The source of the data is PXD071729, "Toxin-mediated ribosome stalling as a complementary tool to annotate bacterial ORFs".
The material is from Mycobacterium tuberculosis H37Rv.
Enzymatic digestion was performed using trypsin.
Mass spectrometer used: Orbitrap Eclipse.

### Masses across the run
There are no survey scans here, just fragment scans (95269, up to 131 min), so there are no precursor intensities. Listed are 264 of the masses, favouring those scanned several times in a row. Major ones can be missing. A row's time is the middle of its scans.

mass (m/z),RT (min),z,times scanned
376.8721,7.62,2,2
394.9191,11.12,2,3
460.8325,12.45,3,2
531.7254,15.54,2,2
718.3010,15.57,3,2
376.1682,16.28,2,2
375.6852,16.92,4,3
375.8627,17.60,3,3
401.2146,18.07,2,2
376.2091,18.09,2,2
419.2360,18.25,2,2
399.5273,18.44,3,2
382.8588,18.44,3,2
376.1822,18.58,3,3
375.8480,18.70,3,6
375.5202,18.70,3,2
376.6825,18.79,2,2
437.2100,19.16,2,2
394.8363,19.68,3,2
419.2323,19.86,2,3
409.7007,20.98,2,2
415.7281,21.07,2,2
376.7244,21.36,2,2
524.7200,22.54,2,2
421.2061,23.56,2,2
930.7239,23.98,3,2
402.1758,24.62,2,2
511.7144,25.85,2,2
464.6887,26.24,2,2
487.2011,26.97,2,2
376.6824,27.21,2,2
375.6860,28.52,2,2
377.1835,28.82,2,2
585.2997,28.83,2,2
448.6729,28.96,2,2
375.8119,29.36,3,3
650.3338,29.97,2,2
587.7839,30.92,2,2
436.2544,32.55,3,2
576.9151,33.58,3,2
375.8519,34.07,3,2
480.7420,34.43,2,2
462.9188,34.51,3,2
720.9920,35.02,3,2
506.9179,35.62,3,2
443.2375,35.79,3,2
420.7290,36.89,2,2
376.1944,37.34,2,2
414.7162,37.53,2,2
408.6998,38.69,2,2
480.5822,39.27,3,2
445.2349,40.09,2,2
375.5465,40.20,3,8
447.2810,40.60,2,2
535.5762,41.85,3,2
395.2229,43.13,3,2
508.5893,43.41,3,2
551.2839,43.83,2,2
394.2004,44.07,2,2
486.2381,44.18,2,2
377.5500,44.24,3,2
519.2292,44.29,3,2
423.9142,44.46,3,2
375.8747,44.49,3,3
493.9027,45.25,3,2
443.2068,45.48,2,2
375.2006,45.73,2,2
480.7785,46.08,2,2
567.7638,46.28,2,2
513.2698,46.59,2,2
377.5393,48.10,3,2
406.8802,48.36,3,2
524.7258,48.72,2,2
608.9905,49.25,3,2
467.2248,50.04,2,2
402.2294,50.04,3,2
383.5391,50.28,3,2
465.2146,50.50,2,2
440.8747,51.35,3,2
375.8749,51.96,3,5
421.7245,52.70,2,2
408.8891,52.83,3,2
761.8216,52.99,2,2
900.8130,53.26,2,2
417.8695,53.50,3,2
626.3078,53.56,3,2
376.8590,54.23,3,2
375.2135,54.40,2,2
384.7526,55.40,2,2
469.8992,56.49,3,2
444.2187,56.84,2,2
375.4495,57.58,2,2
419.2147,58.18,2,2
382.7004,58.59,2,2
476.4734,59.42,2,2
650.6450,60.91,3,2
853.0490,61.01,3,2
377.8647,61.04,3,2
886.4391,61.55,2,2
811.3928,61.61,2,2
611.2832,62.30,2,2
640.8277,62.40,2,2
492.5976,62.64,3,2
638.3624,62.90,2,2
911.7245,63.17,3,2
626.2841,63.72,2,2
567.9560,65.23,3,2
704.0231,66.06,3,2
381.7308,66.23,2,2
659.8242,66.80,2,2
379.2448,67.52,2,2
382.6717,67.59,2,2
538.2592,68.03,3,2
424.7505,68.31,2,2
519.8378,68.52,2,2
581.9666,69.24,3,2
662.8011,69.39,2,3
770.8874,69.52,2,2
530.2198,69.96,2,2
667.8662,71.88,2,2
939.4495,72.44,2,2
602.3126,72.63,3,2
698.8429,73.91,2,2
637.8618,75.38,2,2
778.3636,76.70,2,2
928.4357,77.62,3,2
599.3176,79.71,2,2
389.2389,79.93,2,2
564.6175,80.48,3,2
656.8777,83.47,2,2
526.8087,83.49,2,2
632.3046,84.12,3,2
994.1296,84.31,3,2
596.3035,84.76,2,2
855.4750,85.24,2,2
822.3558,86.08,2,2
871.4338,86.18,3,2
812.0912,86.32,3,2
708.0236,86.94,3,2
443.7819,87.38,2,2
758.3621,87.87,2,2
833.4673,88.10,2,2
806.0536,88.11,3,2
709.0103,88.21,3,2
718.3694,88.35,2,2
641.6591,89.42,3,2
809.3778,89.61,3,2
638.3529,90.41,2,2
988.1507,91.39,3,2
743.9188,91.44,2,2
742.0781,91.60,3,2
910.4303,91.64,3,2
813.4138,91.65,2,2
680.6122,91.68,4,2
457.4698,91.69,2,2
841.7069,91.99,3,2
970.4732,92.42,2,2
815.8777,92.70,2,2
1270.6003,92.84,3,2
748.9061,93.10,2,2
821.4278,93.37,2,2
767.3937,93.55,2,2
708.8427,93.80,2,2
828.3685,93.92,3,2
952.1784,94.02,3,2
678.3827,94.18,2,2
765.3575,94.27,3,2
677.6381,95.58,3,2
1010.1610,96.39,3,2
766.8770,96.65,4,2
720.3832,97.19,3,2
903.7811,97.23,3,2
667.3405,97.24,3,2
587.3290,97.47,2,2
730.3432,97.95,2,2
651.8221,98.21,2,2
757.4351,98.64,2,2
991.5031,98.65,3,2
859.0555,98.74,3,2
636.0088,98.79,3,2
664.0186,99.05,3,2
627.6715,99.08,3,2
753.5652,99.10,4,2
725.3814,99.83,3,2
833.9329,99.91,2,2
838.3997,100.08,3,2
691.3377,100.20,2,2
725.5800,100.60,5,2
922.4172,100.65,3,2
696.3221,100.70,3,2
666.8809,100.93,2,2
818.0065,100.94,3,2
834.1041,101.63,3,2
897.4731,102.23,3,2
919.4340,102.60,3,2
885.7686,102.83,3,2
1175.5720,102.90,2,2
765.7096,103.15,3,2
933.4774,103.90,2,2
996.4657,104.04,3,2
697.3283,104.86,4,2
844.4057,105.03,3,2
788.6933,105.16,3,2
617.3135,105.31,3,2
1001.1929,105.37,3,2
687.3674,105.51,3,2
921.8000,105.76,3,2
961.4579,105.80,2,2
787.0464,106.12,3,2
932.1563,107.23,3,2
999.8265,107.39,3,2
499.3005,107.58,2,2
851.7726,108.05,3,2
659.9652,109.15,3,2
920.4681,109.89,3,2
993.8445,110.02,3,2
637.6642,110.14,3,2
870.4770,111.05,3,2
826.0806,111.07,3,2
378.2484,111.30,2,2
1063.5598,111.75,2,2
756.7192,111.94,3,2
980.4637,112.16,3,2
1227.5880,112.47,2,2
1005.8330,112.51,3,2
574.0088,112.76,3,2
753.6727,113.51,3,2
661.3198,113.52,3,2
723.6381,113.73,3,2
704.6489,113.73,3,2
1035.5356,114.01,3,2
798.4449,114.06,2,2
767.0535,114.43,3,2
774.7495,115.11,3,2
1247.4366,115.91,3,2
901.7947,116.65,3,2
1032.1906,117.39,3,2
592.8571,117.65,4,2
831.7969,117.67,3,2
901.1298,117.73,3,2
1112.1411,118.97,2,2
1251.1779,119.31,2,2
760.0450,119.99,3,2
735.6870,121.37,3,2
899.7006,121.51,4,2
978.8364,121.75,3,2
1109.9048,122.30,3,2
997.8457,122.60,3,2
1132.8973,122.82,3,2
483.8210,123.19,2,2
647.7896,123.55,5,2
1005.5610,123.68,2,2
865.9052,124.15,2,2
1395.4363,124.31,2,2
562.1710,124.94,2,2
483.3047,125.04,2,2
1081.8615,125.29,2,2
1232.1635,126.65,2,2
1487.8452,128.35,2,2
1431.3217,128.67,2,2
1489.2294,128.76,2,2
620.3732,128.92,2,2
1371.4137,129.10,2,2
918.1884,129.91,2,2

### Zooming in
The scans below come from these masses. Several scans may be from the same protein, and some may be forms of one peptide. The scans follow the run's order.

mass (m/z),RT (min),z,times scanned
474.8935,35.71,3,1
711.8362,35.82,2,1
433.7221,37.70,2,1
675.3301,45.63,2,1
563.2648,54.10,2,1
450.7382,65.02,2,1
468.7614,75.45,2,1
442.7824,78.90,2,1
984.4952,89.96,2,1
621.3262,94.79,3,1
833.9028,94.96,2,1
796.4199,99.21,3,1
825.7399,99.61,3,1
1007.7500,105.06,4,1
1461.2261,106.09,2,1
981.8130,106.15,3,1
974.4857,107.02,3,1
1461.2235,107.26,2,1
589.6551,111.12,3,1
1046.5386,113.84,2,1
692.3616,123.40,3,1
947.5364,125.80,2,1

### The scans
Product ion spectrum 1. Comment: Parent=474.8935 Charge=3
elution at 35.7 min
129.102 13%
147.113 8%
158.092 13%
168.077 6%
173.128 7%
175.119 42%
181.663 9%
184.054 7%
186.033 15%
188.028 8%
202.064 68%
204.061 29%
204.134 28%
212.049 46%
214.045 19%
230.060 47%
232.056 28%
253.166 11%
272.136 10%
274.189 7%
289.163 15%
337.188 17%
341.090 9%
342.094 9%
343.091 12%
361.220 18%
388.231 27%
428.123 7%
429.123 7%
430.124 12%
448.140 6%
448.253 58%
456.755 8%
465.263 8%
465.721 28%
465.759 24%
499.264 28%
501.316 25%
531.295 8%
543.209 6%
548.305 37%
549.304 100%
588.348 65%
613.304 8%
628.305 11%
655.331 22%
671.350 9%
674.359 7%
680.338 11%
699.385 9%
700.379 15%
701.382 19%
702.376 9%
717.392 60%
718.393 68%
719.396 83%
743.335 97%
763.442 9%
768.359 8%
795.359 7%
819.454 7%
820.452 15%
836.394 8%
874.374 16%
Annotated peaks: 175.119 y1+ +R | 274.189 y2+ +V | 361.220 y3+ +S | 448.253 y4+ +S | 549.304 y5+ +T | 680.338 y6+ +M | 795.359 y7+ +D | 499.264 b4+ | 628.305 b5+ +E | 743.335 b6+ +D | 874.374 b7+ +M | 158.092 y1-NH3+ | 531.295 y5-H2O+ | 253.166 b2-NH3+
Proposed peptide: LRNDEDMTSSVR (prob. 0.99)

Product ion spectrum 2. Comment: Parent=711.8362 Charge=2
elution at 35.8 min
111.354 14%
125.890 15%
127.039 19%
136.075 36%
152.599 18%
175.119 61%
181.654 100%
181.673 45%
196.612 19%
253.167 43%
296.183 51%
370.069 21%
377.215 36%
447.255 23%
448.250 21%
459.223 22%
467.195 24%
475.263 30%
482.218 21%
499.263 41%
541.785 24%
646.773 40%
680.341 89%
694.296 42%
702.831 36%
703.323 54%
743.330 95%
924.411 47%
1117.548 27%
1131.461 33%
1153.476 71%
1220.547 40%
The same neutral mass as scan 1, in a different charge state and at about the same time. Recurring here: scan 1's b4+, b6+, y1+, y4+ and y6+.
Annotated peaks: 175.119 y1+ +R | 448.250 y4+ +SSV | 680.341 y6+ +MT | 924.411 y8+ +ED | 1153.476 y10+ +ND | 499.263 b4+ | 743.330 b6+ +ED | 646.773 y11-NH3++ | 253.167 b2-NH3+ | 1131.461 b10-H2O+ | 702.831 parent-H2O++ | 703.323 parent-NH3++
Proposed peptide: LRNDEDMTSSVR (prob. 0.90)

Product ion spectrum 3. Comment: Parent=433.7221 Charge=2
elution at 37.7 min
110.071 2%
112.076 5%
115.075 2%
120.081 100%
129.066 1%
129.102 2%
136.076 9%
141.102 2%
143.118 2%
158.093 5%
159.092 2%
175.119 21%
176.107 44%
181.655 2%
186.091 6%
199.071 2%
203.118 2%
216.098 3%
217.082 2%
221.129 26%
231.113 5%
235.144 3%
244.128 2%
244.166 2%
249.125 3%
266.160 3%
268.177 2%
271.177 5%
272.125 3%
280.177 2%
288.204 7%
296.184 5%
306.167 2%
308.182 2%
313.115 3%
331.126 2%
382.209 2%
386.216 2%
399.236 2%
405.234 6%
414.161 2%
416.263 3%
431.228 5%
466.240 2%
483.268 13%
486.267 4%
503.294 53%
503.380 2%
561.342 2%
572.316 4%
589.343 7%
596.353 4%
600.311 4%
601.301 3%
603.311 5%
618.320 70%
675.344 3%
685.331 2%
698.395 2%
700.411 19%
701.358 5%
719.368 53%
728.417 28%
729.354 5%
Annotated peaks: 175.119 y1+ +R | 288.204 y2+ +L | 416.263 y3+ +Q | 503.294 y4+ +S | 618.320 y5+ +D | 719.368 y6+ +T | 249.125 b2+ +FT | 158.093 y1-NH3+ | 271.177 y2-NH3+ | 399.236 y3-NH3+ | 486.267 y4-NH3+ | 600.311 y5-H2O+ | 701.358 y6-H2O+ | 231.113 b2-H2O+ | 221.129 a2+ | 199.071 int. TD-H2O | 216.098 int. SQ | 217.082 int. TD | 313.115 int. DSQ-H2O | 331.126 int. DSQ | 120.081 imm. F
Proposed peptide: FTDSQLR (prob. 0.99)
Apparently also in the isolation window: DGVIPPNR (2+, m/z 434.24): 272.125 b3+ | 386.216 y3+ | 483.268 y4+ | 596.353 y5+

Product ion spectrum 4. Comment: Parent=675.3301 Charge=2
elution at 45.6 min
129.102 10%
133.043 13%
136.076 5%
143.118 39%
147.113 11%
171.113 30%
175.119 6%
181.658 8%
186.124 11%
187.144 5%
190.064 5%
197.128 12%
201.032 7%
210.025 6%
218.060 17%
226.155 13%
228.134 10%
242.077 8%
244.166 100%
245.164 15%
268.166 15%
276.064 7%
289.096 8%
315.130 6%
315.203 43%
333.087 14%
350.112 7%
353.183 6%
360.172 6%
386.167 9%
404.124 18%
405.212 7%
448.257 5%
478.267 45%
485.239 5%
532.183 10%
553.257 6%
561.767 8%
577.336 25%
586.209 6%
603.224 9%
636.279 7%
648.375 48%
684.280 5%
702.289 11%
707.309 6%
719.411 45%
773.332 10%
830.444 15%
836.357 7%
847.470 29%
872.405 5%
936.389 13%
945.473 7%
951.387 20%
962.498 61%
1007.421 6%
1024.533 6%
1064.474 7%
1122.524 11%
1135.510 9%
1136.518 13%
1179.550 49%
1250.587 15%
Annotated peaks: 147.113 y1+ +K | 244.166 y2+ +P | 315.203 y3+ +A | 478.267 y4+ +Y | 577.336 y5+ +V | 648.375 y6+ +A | 719.411 y7+ +A | 847.470 y8+ +Q | 962.498 y9+ +D | 1122.524 y10+ +C[Carbamidomethyl] | 561.767 y10++ | 1179.550 y11+ +G | 1250.587 y12+ +A | 171.113 b2+ +VA | 228.134 b3+ +G | 702.289 b7+ | 773.332 b8+ +A | 129.102 y1-H2O+ | 226.155 y2-H2O+ | 830.444 y8-NH3+ | 945.473 y9-NH3+ | 553.257 y10-NH3++ | 684.280 b7-H2O+ | 143.118 a2+ | 190.064 int. GC[Carbamidomethyl]-CO | 218.060 int. GC[Carbamidomethyl] | 276.064 int. C[Carbamidomethyl]D | 289.096 int. AGC[Carbamidomethyl] | 315.130 int. DQA | 333.087 int. GC[Carbamidomethyl]D | 386.167 int. DQAA | 404.124 int. C[Carbamidomethyl]DQ | 405.212 int. AAVY | 133.043 imm. C(cam) | 136.076 imm. Y
Proposed peptide: VAGC[Carbamidomethyl]DQAAVYAPK (prob. 0.99)

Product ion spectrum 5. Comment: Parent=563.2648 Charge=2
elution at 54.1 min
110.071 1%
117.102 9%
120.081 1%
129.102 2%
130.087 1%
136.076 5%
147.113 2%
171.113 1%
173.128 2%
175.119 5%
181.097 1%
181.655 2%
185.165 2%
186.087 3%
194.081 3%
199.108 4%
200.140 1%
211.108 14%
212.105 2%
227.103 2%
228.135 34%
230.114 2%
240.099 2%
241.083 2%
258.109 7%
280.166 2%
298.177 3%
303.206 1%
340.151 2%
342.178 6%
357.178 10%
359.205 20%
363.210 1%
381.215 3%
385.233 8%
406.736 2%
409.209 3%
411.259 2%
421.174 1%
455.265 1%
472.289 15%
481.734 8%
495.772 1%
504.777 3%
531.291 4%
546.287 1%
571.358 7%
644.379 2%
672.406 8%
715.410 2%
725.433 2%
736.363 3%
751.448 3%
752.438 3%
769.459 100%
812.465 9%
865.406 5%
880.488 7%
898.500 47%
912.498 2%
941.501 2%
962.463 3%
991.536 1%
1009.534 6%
Annotated peaks: 147.113 y1+ +K | 303.206 y3+ +GV | 546.287 y5+ +NE | 736.363 y6+ +W[Trp->Kynurenin] | 865.406 y7+ +E | 962.463 y8+ +P | 481.734 y8++ | 129.102 y1-H2O+ | 130.087 y1-NH3+ | 136.076 imm. Y
Proposed peptide: YPEW[Trp->Kynurenin]NEGVK (prob. 0.40); something unlisted (prob. 0.60)

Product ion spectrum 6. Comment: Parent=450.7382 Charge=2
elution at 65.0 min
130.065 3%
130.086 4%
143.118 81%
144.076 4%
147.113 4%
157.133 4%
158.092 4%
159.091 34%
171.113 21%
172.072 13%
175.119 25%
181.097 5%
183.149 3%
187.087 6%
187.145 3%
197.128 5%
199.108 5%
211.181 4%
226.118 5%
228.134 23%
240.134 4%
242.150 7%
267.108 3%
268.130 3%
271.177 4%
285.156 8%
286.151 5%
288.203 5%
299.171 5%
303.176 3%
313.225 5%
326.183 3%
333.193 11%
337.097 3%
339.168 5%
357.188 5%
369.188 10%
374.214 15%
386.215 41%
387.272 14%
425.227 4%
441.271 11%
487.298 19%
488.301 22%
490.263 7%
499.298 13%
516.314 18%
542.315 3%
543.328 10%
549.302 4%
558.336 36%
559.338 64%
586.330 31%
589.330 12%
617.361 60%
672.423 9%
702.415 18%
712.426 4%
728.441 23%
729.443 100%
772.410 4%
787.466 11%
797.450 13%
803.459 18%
Annotated peaks: 175.119 y1+ +R | 386.215 y4+ +PGG | 499.298 y5+ +L | 586.330 y6+ +S | 772.410 y7+ +W | 158.092 y1-NH3+ | 369.188 y4-NH3+ | 285.156 y6-NH3++ | 159.091 imm. W
Proposed peptide: GAWSLPGGR (prob. 0.99)
Apparently also in the isolation window: NGLTEVLR (2+, m/z 451.26): 172.072 b2+ | 288.203 y2+ | 387.272 y3+ | 516.314 y4+ | 617.361 y5+ | 787.466 y7+

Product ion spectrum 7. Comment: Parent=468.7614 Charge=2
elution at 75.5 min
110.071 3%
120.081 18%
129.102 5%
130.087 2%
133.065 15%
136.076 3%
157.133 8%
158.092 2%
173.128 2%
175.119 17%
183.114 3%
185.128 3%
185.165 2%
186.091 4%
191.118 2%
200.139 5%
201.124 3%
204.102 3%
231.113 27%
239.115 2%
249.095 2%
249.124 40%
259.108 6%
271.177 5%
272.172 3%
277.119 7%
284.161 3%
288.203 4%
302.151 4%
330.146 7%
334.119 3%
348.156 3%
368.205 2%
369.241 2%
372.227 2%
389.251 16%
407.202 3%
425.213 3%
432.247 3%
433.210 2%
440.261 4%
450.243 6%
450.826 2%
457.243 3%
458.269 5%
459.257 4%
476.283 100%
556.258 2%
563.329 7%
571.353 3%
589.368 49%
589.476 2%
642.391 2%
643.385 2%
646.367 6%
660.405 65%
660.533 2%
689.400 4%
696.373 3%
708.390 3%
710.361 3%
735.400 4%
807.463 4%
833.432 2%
Annotated peaks: 175.119 y1+ +R | 288.203 y2+ +L | 389.251 y3+ +T | 476.283 y4+ +S | 589.368 y5+ +L | 660.405 y6+ +A | 277.119 b2+ +EF | 348.156 b3+ +A | 158.092 y1-NH3+ | 271.177 y2-NH3+ | 372.227 y3-NH3+ | 458.269 y4-H2O+ | 459.257 y4-NH3+ | 571.353 y5-H2O+ | 642.391 y6-H2O+ | 643.385 y6-NH3+ | 259.108 b2-H2O+ | 330.146 b3-H2O+ | 249.124 a2+ | 157.133 int. AL-CO | 173.128 int. LS-CO | 183.114 int. LS-H2O | 185.128 int. AL | 201.124 int. LS | 120.081 imm. F
Proposed peptide: EFALSTLR (prob. 0.99)

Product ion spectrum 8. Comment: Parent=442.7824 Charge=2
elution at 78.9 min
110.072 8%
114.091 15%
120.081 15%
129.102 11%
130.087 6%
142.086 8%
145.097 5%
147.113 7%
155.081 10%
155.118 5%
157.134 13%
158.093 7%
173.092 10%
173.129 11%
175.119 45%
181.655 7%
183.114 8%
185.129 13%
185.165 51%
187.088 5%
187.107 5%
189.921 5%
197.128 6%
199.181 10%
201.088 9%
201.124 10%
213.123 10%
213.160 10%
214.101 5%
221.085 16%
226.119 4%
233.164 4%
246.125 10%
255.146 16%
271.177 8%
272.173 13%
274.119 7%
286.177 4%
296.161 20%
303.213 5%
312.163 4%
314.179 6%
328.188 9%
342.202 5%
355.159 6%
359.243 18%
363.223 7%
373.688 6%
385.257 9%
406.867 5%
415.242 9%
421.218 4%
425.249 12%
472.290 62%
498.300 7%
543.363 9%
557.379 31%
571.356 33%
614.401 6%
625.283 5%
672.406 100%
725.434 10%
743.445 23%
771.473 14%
Annotated peaks: 175.119 y1+ +R | 557.379 y5+ | 672.406 y6+ +D | 771.473 y7+ +V | 213.160 b2+ +LV | 328.188 b3+ +D | 498.300 b5+ +LG | 158.093 y1-NH3+ | 271.177 y2-NH3+ | 185.165 a2+
Proposed peptide: LVDLGVIR (prob. 0.98)

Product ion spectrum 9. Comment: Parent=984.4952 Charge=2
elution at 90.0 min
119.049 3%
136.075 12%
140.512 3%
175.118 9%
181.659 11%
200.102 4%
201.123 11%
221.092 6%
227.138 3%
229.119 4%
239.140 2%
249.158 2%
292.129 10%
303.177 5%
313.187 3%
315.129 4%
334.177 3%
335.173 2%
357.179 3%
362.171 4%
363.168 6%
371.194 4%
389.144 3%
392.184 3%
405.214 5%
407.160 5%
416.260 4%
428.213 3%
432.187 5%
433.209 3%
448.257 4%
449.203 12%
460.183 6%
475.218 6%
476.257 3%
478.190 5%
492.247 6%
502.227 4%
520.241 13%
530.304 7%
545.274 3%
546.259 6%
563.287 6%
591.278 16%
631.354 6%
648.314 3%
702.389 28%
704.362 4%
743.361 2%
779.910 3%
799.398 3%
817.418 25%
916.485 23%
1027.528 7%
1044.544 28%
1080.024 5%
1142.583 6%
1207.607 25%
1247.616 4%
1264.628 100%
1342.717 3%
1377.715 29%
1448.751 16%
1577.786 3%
Annotated peaks: 175.118 y1+ +R | 303.177 y2+ +Q | 416.260 y3+ +L | 530.304 y4+ +N | 631.354 y5+ +T | 702.389 y6+ +A | 817.418 y7+ +D | 916.485 y8+ +V | 1044.544 y9+ +Q | 1207.607 y10+ +Y | 1264.628 y11+ +G | 1377.715 y12+ +L | 1448.751 y13+ +A | 229.119 b2+ +DI | 392.184 b3+ +Y | 449.203 b4+ +G | 520.241 b5+ +A | 591.278 b6+ +A | 704.362 b7+ +L | 779.910 y15-H2O++ | 502.227 b5-H2O+ | 201.123 a2+ | 492.247 a5+ | 200.102 int. GAA | 221.092 int. YG | 292.129 int. YQ | 313.187 int. GAAL | 334.177 int. IYG | 363.168 int. YGAA | 405.214 int. IYGA | 136.075 imm. Y
Proposed peptide: DIYGAALGYQVDATNLQR (prob. 0.99)

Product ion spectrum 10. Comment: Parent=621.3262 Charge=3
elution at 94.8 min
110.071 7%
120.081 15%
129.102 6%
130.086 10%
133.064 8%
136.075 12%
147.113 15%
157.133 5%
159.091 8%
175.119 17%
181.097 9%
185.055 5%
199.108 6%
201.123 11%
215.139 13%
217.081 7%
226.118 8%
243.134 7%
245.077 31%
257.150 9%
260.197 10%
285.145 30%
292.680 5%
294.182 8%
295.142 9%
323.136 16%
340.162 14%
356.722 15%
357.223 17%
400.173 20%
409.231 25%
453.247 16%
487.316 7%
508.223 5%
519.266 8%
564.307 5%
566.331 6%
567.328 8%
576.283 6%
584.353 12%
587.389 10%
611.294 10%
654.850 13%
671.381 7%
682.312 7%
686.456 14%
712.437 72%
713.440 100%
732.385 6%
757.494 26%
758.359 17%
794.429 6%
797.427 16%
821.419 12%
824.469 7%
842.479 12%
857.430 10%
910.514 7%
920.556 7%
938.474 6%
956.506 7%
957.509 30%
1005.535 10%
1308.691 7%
Annotated peaks: 175.119 y1+ +R | 409.231 y3+ +PH | 611.294 y5+ +SD | 758.359 y6+ +F | 857.430 y7+ +V | 243.134 b2+ +EL | 226.118 b4++ +AH | 564.307 b5+ +L | 821.419 b7+ +EQ | 1005.535 b9+ +LA | 215.139 a2+ | 110.071 imm. H | 120.081 imm. F
Proposed peptide: ELAHLEQLAVFSDPHR (prob. 0.99)

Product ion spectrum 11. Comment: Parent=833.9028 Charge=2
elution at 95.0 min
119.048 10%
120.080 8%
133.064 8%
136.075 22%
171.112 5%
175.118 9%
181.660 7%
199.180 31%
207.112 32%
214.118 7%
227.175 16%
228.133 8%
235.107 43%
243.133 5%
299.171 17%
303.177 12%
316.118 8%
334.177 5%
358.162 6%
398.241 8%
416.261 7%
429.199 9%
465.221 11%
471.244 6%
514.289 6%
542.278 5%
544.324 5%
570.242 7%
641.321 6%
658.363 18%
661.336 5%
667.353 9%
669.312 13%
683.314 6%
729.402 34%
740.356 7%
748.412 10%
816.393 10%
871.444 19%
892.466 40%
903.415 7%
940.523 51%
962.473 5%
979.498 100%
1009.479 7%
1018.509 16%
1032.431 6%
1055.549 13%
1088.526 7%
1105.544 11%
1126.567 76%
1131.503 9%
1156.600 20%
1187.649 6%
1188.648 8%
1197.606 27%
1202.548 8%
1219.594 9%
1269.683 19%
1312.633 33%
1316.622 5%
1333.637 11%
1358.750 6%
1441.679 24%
Annotated peaks: 667.353 y7+ | 871.444 y9+ +GF | 1018.509 y10+ +F | 1105.544 y11+ +S | 1219.594 y12+ +N | 1333.637 y13+ +N | 235.107 b2+ +YA | 334.177 b3+ +V | 683.314 b13++ | 398.241 y4-H2O+ | 1088.526 y11-NH3+ | 1202.548 y12-NH3+ | 1316.622 y13-NH3+ | 207.112 a2+ | 120.080 imm. F | 136.075 imm. Y
Proposed peptide: YAVNNSFGFGGHNVAL (prob. 0.99)

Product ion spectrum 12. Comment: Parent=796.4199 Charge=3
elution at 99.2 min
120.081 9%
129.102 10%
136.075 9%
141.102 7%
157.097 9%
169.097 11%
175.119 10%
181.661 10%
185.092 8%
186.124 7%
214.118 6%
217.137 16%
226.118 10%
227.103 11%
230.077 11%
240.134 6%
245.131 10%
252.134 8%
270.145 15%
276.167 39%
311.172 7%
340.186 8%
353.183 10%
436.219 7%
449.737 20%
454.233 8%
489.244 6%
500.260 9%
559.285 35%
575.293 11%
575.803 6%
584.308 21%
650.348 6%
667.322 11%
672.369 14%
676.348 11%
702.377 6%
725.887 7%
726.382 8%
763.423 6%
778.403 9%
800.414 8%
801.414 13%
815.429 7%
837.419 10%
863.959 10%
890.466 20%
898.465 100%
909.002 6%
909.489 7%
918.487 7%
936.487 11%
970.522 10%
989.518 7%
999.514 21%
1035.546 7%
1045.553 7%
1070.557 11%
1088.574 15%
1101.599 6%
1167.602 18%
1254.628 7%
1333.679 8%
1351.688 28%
Annotated peaks: 175.119 y1+ +R | 276.167 y2+ +T | 559.285 y5+ +PAD | 672.369 y6+ +L | 801.414 y7+ +E | 898.465 y8+ +P | 449.737 y8++ | 999.514 y9+ +T | 500.260 y9++ | 1070.557 y10+ +A | 1167.602 y11+ +P | 584.308 y11++ | 1254.628 y12+ +S | 1351.688 y13+ +P | 676.348 y13++ | 725.887 y14++ +V | 245.131 b2+ +MI | 837.419 b8+ | 936.487 b9+ +V | 1035.546 b10+ +V | 1333.679 y13-H2O+ | 217.137 a2+ | 129.102 int. GV-CO | 141.102 int. PA-CO | 157.097 int. GV | 169.097 int. PA | 185.092 int. PS | 227.103 int. PE | 252.134 int. PAT-H2O | 270.145 int. PAT | 340.186 int. PEL | 353.183 int. PSPA | 454.233 int. PSPAT | 136.075 imm. Y
Proposed peptide: MIASTYLGVVPSPATPELPADTR selected as M+1 (prob. 0.99)

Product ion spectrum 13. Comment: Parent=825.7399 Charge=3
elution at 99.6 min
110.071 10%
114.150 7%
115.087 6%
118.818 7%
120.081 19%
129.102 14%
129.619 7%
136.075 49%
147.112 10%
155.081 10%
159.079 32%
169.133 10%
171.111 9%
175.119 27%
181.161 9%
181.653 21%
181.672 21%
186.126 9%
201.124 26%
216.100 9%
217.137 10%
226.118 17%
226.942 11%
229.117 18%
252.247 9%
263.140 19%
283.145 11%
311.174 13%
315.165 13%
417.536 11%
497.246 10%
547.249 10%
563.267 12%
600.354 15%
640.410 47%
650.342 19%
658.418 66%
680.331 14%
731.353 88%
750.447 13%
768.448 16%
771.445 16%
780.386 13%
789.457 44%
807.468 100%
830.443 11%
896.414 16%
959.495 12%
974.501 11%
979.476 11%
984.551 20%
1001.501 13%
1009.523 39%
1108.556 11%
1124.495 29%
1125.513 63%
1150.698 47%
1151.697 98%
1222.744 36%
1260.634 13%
Annotated peaks: no assignments
Proposed peptide: no reliable match

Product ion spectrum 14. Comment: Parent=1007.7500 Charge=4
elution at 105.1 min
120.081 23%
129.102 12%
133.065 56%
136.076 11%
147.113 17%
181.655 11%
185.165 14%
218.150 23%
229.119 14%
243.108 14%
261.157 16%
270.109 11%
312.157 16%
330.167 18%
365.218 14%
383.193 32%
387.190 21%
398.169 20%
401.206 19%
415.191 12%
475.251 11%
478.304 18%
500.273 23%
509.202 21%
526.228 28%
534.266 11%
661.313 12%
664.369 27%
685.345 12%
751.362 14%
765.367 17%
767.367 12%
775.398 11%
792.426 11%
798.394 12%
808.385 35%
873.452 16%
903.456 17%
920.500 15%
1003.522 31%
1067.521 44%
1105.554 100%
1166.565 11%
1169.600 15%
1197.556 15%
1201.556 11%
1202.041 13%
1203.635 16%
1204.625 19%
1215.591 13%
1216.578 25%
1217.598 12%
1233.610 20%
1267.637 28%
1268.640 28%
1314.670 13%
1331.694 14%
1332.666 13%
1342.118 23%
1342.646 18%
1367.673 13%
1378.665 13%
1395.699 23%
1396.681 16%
Annotated peaks: 147.113 y1+ +K | 218.150 y2+ +A | 365.218 y3+ +F | 478.304 y4+ +L | 664.369 y6+ +GE | 792.426 y7+ +Q | 1067.521 y9+ +M[Oxidation]Q | 534.266 y9++ | 1267.637 y11+ +TV | 1395.699 y12+ +Q | 1233.610 y33+++ | 229.119 b2+ +LD | 330.167 b3+ +T | 401.206 b4+ +A | 500.273 b5+ +V | 129.102 y1-H2O+ | 775.398 y7-NH3+ | 903.456 y8-NH3+ | 1003.522 y9-CH4SO+ | 1203.635 y11-CH4SO+ | 1331.694 y12-CH4SO+ | 1378.665 y12-NH3+ | 312.157 b3-H2O+ | 383.193 b4-H2O+ | 387.190 int. DTAV | 398.169 int. PGEN | 526.228 int. PGENQ | 120.081 imm. F | 136.076 imm. Y | 1268.640 y11+ 13C
Proposed peptide: LDTAVQGIEGTYIHAVYYPGENQIQTVM[Oxidation]QQGELFAK (prob. 0.90)
Apparently also in the isolation window: LVC[Carbamidomethyl]GGGRPEGLDNGFFIQPTVFADVDNK (3+, m/z 1008.16): 261.157 y2+ | 475.251 y4+ | 661.313 y6+ | 808.385 y7+ | 1105.554 y10+

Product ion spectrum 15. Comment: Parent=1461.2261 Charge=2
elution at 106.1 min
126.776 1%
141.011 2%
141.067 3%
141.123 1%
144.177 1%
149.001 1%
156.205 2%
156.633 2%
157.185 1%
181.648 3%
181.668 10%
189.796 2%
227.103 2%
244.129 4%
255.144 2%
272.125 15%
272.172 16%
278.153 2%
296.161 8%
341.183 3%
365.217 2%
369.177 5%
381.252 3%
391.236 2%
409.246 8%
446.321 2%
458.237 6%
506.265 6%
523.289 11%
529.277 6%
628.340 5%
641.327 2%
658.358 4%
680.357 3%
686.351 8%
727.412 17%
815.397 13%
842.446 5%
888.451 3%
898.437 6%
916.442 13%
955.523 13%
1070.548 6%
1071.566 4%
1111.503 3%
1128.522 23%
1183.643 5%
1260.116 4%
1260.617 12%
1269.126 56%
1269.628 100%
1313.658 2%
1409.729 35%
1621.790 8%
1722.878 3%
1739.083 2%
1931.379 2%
Annotated peaks: 272.172 y2+ +PR | 458.237 y4+ +GE | 529.277 y5+ +A | 628.340 y6+ +V | 727.412 y7+ +V | 842.446 y8+ +D | 955.523 y9+ +L | 1183.643 y11+ +ID | 1409.729 y13+ +PE | 1621.790 y15+ +PD | 1722.878 y16+ +T | 1269.126 y23++ | 272.125 b3+ +DGV | 680.357 b7+ | 1070.548 b10+ +LNY | 255.144 y2-NH3+ | 1260.116 y23-H2O++ | 1260.617 y23-NH3++ | 244.129 a3+ | 227.103 int. PE | 296.161 int. PPT | 409.246 int. IPPT | 523.289 int. PPTLN | 686.351 int. PPTLNY | 1269.628 y23++ 13C
Proposed peptide: DGVIPPTLNYETPDPEIDLDVVAGEPR (prob. 0.99)

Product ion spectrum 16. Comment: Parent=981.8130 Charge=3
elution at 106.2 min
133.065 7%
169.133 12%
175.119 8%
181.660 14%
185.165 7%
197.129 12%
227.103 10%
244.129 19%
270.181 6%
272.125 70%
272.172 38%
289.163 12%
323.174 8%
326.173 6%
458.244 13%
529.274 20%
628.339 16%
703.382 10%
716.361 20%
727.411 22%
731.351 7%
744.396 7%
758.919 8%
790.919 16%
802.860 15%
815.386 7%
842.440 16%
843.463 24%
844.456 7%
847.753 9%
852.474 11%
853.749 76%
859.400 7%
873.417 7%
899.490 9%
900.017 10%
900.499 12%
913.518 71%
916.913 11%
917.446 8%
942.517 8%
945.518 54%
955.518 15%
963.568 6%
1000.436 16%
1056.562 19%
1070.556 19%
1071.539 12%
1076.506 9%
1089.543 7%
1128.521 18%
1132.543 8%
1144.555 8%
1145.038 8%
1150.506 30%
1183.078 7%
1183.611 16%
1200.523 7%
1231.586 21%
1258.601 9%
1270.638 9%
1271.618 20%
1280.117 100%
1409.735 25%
Against scan 15, this peptide measures about 21.98 Da heavier. The peaks in common include scan 15's b10+, y2+, y5+, y6+, y7+, y8+, y9+ and y13+. Moved by the same mass, divided by the ion's charge: that scan's y23++ to 1280.117.
Annotated peaks: 175.119 y1+ +R | 272.172 y2+ +P | 529.274 y5+ +AGE | 628.339 y6+ +V | 727.411 y7+ +V | 842.440 y8+ +D | 955.518 y9+ +L | 1409.735 y13+ | 1132.543 y20++ | 1183.078 y21++ +T | 1231.586 y22++ +P | 1280.117 y23++ +P | 272.125 b3+ +DGV | 1070.556 b10+ | 1271.618 y23-NH3++ | 244.129 a3+ | 227.103 int. PE | 270.181 int. GVI
Proposed peptide: DGVIPPTLNYETPDPEIDLDVVAGEPR with a sodium ion in place of a proton (+21.982 Da) (unlocalised) (prob. 0.90)

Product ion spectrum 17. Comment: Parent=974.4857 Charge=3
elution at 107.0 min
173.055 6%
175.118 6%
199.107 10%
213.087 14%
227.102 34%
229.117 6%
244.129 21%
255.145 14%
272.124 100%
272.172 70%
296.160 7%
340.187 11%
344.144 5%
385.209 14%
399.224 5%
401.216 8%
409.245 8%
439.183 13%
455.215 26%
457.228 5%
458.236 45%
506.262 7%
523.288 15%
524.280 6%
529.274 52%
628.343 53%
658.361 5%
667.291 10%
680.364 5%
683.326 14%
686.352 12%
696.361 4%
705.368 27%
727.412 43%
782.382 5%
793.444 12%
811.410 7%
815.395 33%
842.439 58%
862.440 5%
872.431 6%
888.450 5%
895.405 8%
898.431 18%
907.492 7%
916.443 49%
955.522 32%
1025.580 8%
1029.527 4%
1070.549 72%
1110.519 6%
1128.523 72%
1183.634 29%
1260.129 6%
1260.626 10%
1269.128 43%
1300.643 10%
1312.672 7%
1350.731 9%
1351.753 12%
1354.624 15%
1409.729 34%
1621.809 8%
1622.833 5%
Same neutral mass as scan 15, in a different charge state. The peaks in common include scan 15's y6+, y7+, y8+, y9+, y11+, y13+, y15+ and y23++.
Annotated peaks: 175.118 y1+ +R | 272.172 y2+ +P | 401.216 y3+ +E | 458.236 y4+ +G | 529.274 y5+ +A | 628.343 y6+ +V | 727.412 y7+ +V | 842.439 y8+ +D | 955.522 y9+ +L | 1183.634 y11+ +ID | 1312.672 y12+ +E | 1409.729 y13+ +P | 705.368 y13++ | 1621.809 y15+ +PD | 811.410 y15++ | 1269.128 y23++ | 173.055 b2+ +DG | 272.124 b3+ +V | 385.209 b4+ +I | 680.364 b7+ +PPT | 793.444 b8+ +L | 907.492 b9+ +N | 1070.549 b10+ +Y | 1300.643 b12+ +ET | 255.145 y2-NH3+ | 696.361 y13-H2O++ | 1260.129 y23-H2O++ | 1260.626 y23-NH3++ | 244.129 a3+ | 199.107 int. PT | 213.087 int. PD | 227.102 int. PE | 229.117 int. ID | 296.160 int. PPT | 340.187 int. PEI | 344.144 int. DLD | 409.245 int. IPPT | 439.183 int. PDPE | 455.215 int. DPEI | 457.228 int. IDLD | 523.288 int. PPTLN | 667.291 int. PDPEID | 683.326 int. PEIDLD | 686.352 int. PPTLNY
Proposed peptide: DGVIPPTLNYETPDPEIDLDVVAGEPR (prob. 0.99)

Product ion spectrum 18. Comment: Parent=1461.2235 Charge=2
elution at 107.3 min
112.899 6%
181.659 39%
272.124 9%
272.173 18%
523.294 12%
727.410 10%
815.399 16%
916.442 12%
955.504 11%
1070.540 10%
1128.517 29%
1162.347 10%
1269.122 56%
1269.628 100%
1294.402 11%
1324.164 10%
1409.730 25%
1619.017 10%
The same neutral mass as scan 17, in a different charge state and at about the same time. Shared peaks include that scan's b3+, b10+, y2+, y7+, y9+, y13+ and y23++.
Annotated peaks: 272.173 y2+ +PR | 727.410 y7+ | 955.504 y9+ +LD | 1409.730 y13+ | 1269.122 y23++ | 272.124 b3+ +DGV | 1070.540 b10+ | 1269.628 y23++ 13C
Proposed peptide: DGVIPPTLNYETPDPEIDLDVVAGEPR (prob. 0.90)

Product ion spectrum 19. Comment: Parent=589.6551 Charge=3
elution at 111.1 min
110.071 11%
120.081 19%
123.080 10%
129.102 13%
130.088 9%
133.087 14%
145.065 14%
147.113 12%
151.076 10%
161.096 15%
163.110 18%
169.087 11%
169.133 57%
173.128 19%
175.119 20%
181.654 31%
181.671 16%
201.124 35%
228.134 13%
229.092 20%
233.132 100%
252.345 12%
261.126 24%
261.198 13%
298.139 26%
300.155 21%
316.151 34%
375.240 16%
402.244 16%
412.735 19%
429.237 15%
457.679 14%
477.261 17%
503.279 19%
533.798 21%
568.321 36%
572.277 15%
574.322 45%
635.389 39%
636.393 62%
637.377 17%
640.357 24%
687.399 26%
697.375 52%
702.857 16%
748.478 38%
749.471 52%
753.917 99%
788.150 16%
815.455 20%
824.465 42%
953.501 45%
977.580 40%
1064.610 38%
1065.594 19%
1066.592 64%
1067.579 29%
Annotated peaks: 147.113 y1+ +K | 503.279 y4+ +ENL | 574.322 y5+ +A | 687.399 y6+ +L | 824.465 y7+ +H | 412.735 y7++ | 953.501 y8+ +E | 477.261 y8++ | 1066.592 y9+ +L | 533.798 y9++ | 640.357 y11++ +NV | 753.917 y13++ +LN | 261.126 b2+ +M[Oxidation]L | 697.375 b12++ | 129.102 y1-H2O+ | 130.088 y1-NH3+ | 233.132 a2+ | 568.321 parent-CH4SO+++ | 228.134 int. LN | 229.092 int. NN | 110.071 imm. H
Proposed peptide: M[Oxidation]LLNNVLEHLAENLK (prob. 0.99)

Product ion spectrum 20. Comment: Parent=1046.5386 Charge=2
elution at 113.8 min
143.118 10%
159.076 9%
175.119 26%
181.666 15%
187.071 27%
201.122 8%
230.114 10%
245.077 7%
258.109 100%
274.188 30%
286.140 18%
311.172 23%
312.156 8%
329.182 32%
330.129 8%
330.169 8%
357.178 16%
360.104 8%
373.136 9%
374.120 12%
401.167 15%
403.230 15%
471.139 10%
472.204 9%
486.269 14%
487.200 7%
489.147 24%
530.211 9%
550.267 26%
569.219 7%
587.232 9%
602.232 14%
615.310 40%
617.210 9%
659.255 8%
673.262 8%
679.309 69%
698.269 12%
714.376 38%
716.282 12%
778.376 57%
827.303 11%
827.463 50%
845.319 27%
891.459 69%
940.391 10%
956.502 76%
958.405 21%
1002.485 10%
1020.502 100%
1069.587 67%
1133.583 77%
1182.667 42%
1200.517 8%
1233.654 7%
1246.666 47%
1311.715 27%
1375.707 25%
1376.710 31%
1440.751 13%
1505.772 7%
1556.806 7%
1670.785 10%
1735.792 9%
Annotated peaks: 175.119 y1+ +R | 403.230 y3+ +DL | 357.178 b4+ | 472.204 b5+ +D | 587.232 b6+ +D | 569.219 b6-H2O+ | 329.182 a4+
Proposed peptide: EAVGDDAHRATAIAPTIDLR (prob. 0.20); TVEVTADAASIM[Oxidation]AIVADIER selected as M+1 (prob. 0.20); something unlisted (prob. 0.60)
More than one peptide fits the precursor and some of the fragments.

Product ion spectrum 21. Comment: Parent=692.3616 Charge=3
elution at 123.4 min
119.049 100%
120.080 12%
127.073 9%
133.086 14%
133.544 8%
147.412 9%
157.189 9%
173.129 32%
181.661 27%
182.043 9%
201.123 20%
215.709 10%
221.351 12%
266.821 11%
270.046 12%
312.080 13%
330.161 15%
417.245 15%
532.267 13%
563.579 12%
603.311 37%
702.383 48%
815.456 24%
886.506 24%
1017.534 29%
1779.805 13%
Annotated peaks: 417.245 y3+ +IER | 532.267 y4+ +D | 603.311 y5+ +A | 702.383 y6+ +V | 815.456 y7+ +I | 886.506 y8+ +A | 1017.534 y9+ +M | 201.123 b2+ +TV | 330.161 b3+ +E | 173.129 a2+
Proposed peptide: TVEVTADAASIMAIVADIER (prob. 0.90)

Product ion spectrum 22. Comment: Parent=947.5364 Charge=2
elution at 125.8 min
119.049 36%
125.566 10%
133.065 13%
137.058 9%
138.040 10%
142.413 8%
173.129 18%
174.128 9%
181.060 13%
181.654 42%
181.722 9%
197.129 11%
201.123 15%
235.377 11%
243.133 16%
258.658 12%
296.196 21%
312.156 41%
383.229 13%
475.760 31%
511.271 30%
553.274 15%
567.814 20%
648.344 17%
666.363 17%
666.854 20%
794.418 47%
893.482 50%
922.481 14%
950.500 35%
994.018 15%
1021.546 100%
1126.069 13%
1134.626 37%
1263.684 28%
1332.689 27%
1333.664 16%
Annotated peaks: 553.274 b6+ | 666.363 b7+ +I | 794.418 b9+ +GA | 893.482 b10+ +V | 950.500 b11+ +G | 475.760 b11++ | 1021.546 b12+ +A | 511.271 b12++ | 1134.626 b13+ +L | 567.814 b13++ | 1263.684 b14+ +E | 648.344 b7-H2O+ | 1332.689 b15-H2O+ | 666.854 b15-H2O++ | 173.129 int. SI-CO | 201.123 int. SI | 243.133 int. LE
Proposed peptide: SALGHSIGAVGALESVLTVL (prob. 0.90)

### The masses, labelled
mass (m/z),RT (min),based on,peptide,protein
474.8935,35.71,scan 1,LRNDEDMTSSVR,Conserved protein (O06597)
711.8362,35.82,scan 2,LRNDEDMTSSVR,Conserved protein (O06597)
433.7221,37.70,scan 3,FTDSQLR,Conserved protein (O06597)
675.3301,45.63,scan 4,VAGC[Carbamidomethyl]DQAAVYAPK,kasA
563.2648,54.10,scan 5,YPEW[Trp->Kynurenin]NEGVK (only a guess),"TB18.5, if the peptide is right"
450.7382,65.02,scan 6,GAWSLPGGR,Conserved protein (O06597)
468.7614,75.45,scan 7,EFALSTLR,Conserved protein (O06597)
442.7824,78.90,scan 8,LVDLGVIR,aldR
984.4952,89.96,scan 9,DIYGAALGYQVDATNLQR,Conserved protein (O06597)
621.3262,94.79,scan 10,ELAHLEQLAVFSDPHR,Conserved protein (O06597)
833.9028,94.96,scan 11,YAVNNSFGFGGHNVAL,kasA
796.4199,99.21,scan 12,MIASTYLGVVPSPATPELPADTR selected as M+1,Conserved protein (O06597)
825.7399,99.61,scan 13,not assigned,-
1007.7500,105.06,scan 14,LDTAVQGIEGTYIHAVYYPGENQIQTVM[Oxidation]QQGELFAK,TB18.5
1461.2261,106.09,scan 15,DGVIPPTLNYETPDPEIDLDVVAGEPR,kasA
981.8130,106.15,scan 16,DGVIPPTLNYETPDPEIDLDVVAGEPR with a sodium ion in place of a proton (+21.982 Da); the site is not settled,kasA
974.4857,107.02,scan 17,DGVIPPTLNYETPDPEIDLDVVAGEPR,kasA
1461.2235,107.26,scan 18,DGVIPPTLNYETPDPEIDLDVVAGEPR,kasA
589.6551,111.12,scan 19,M[Oxidation]LLNNVLEHLAENLK,TB18.5
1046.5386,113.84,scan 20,EAVGDDAHRATAIAPTIDLR (only a guess),-
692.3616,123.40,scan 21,TVEVTADAASIMAIVADIER,TB18.5
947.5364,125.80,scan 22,SALGHSIGAVGALESVLTVL,kasA

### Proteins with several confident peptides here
- Scans 1, 2, 3, 6, 7, 9, 10 and 12: 7 peptides of Conserved protein (Rv1593c, O06597). These scans cover residues 45-65, 76-91, 97-119, 161-186 and 216-222 of its 236 residues.
- Scans 4, 11, 15, 16, 17, 18 and 22: 4 peptides of 3-oxoacyl-[acyl-carrier-protein] synthase 1 (kasA, P9WQD9). These scans cover residues 328-360, 364-390 and 396-411 of its 416 residues.
- Scans 14, 19 and 21: 3 peptides of Conserved protein TB18.5 (TB18.5, L7N657). These scans cover residues 22-41, 68-103 and 138-152 of its 161 residues. Scan 5 may belong here too.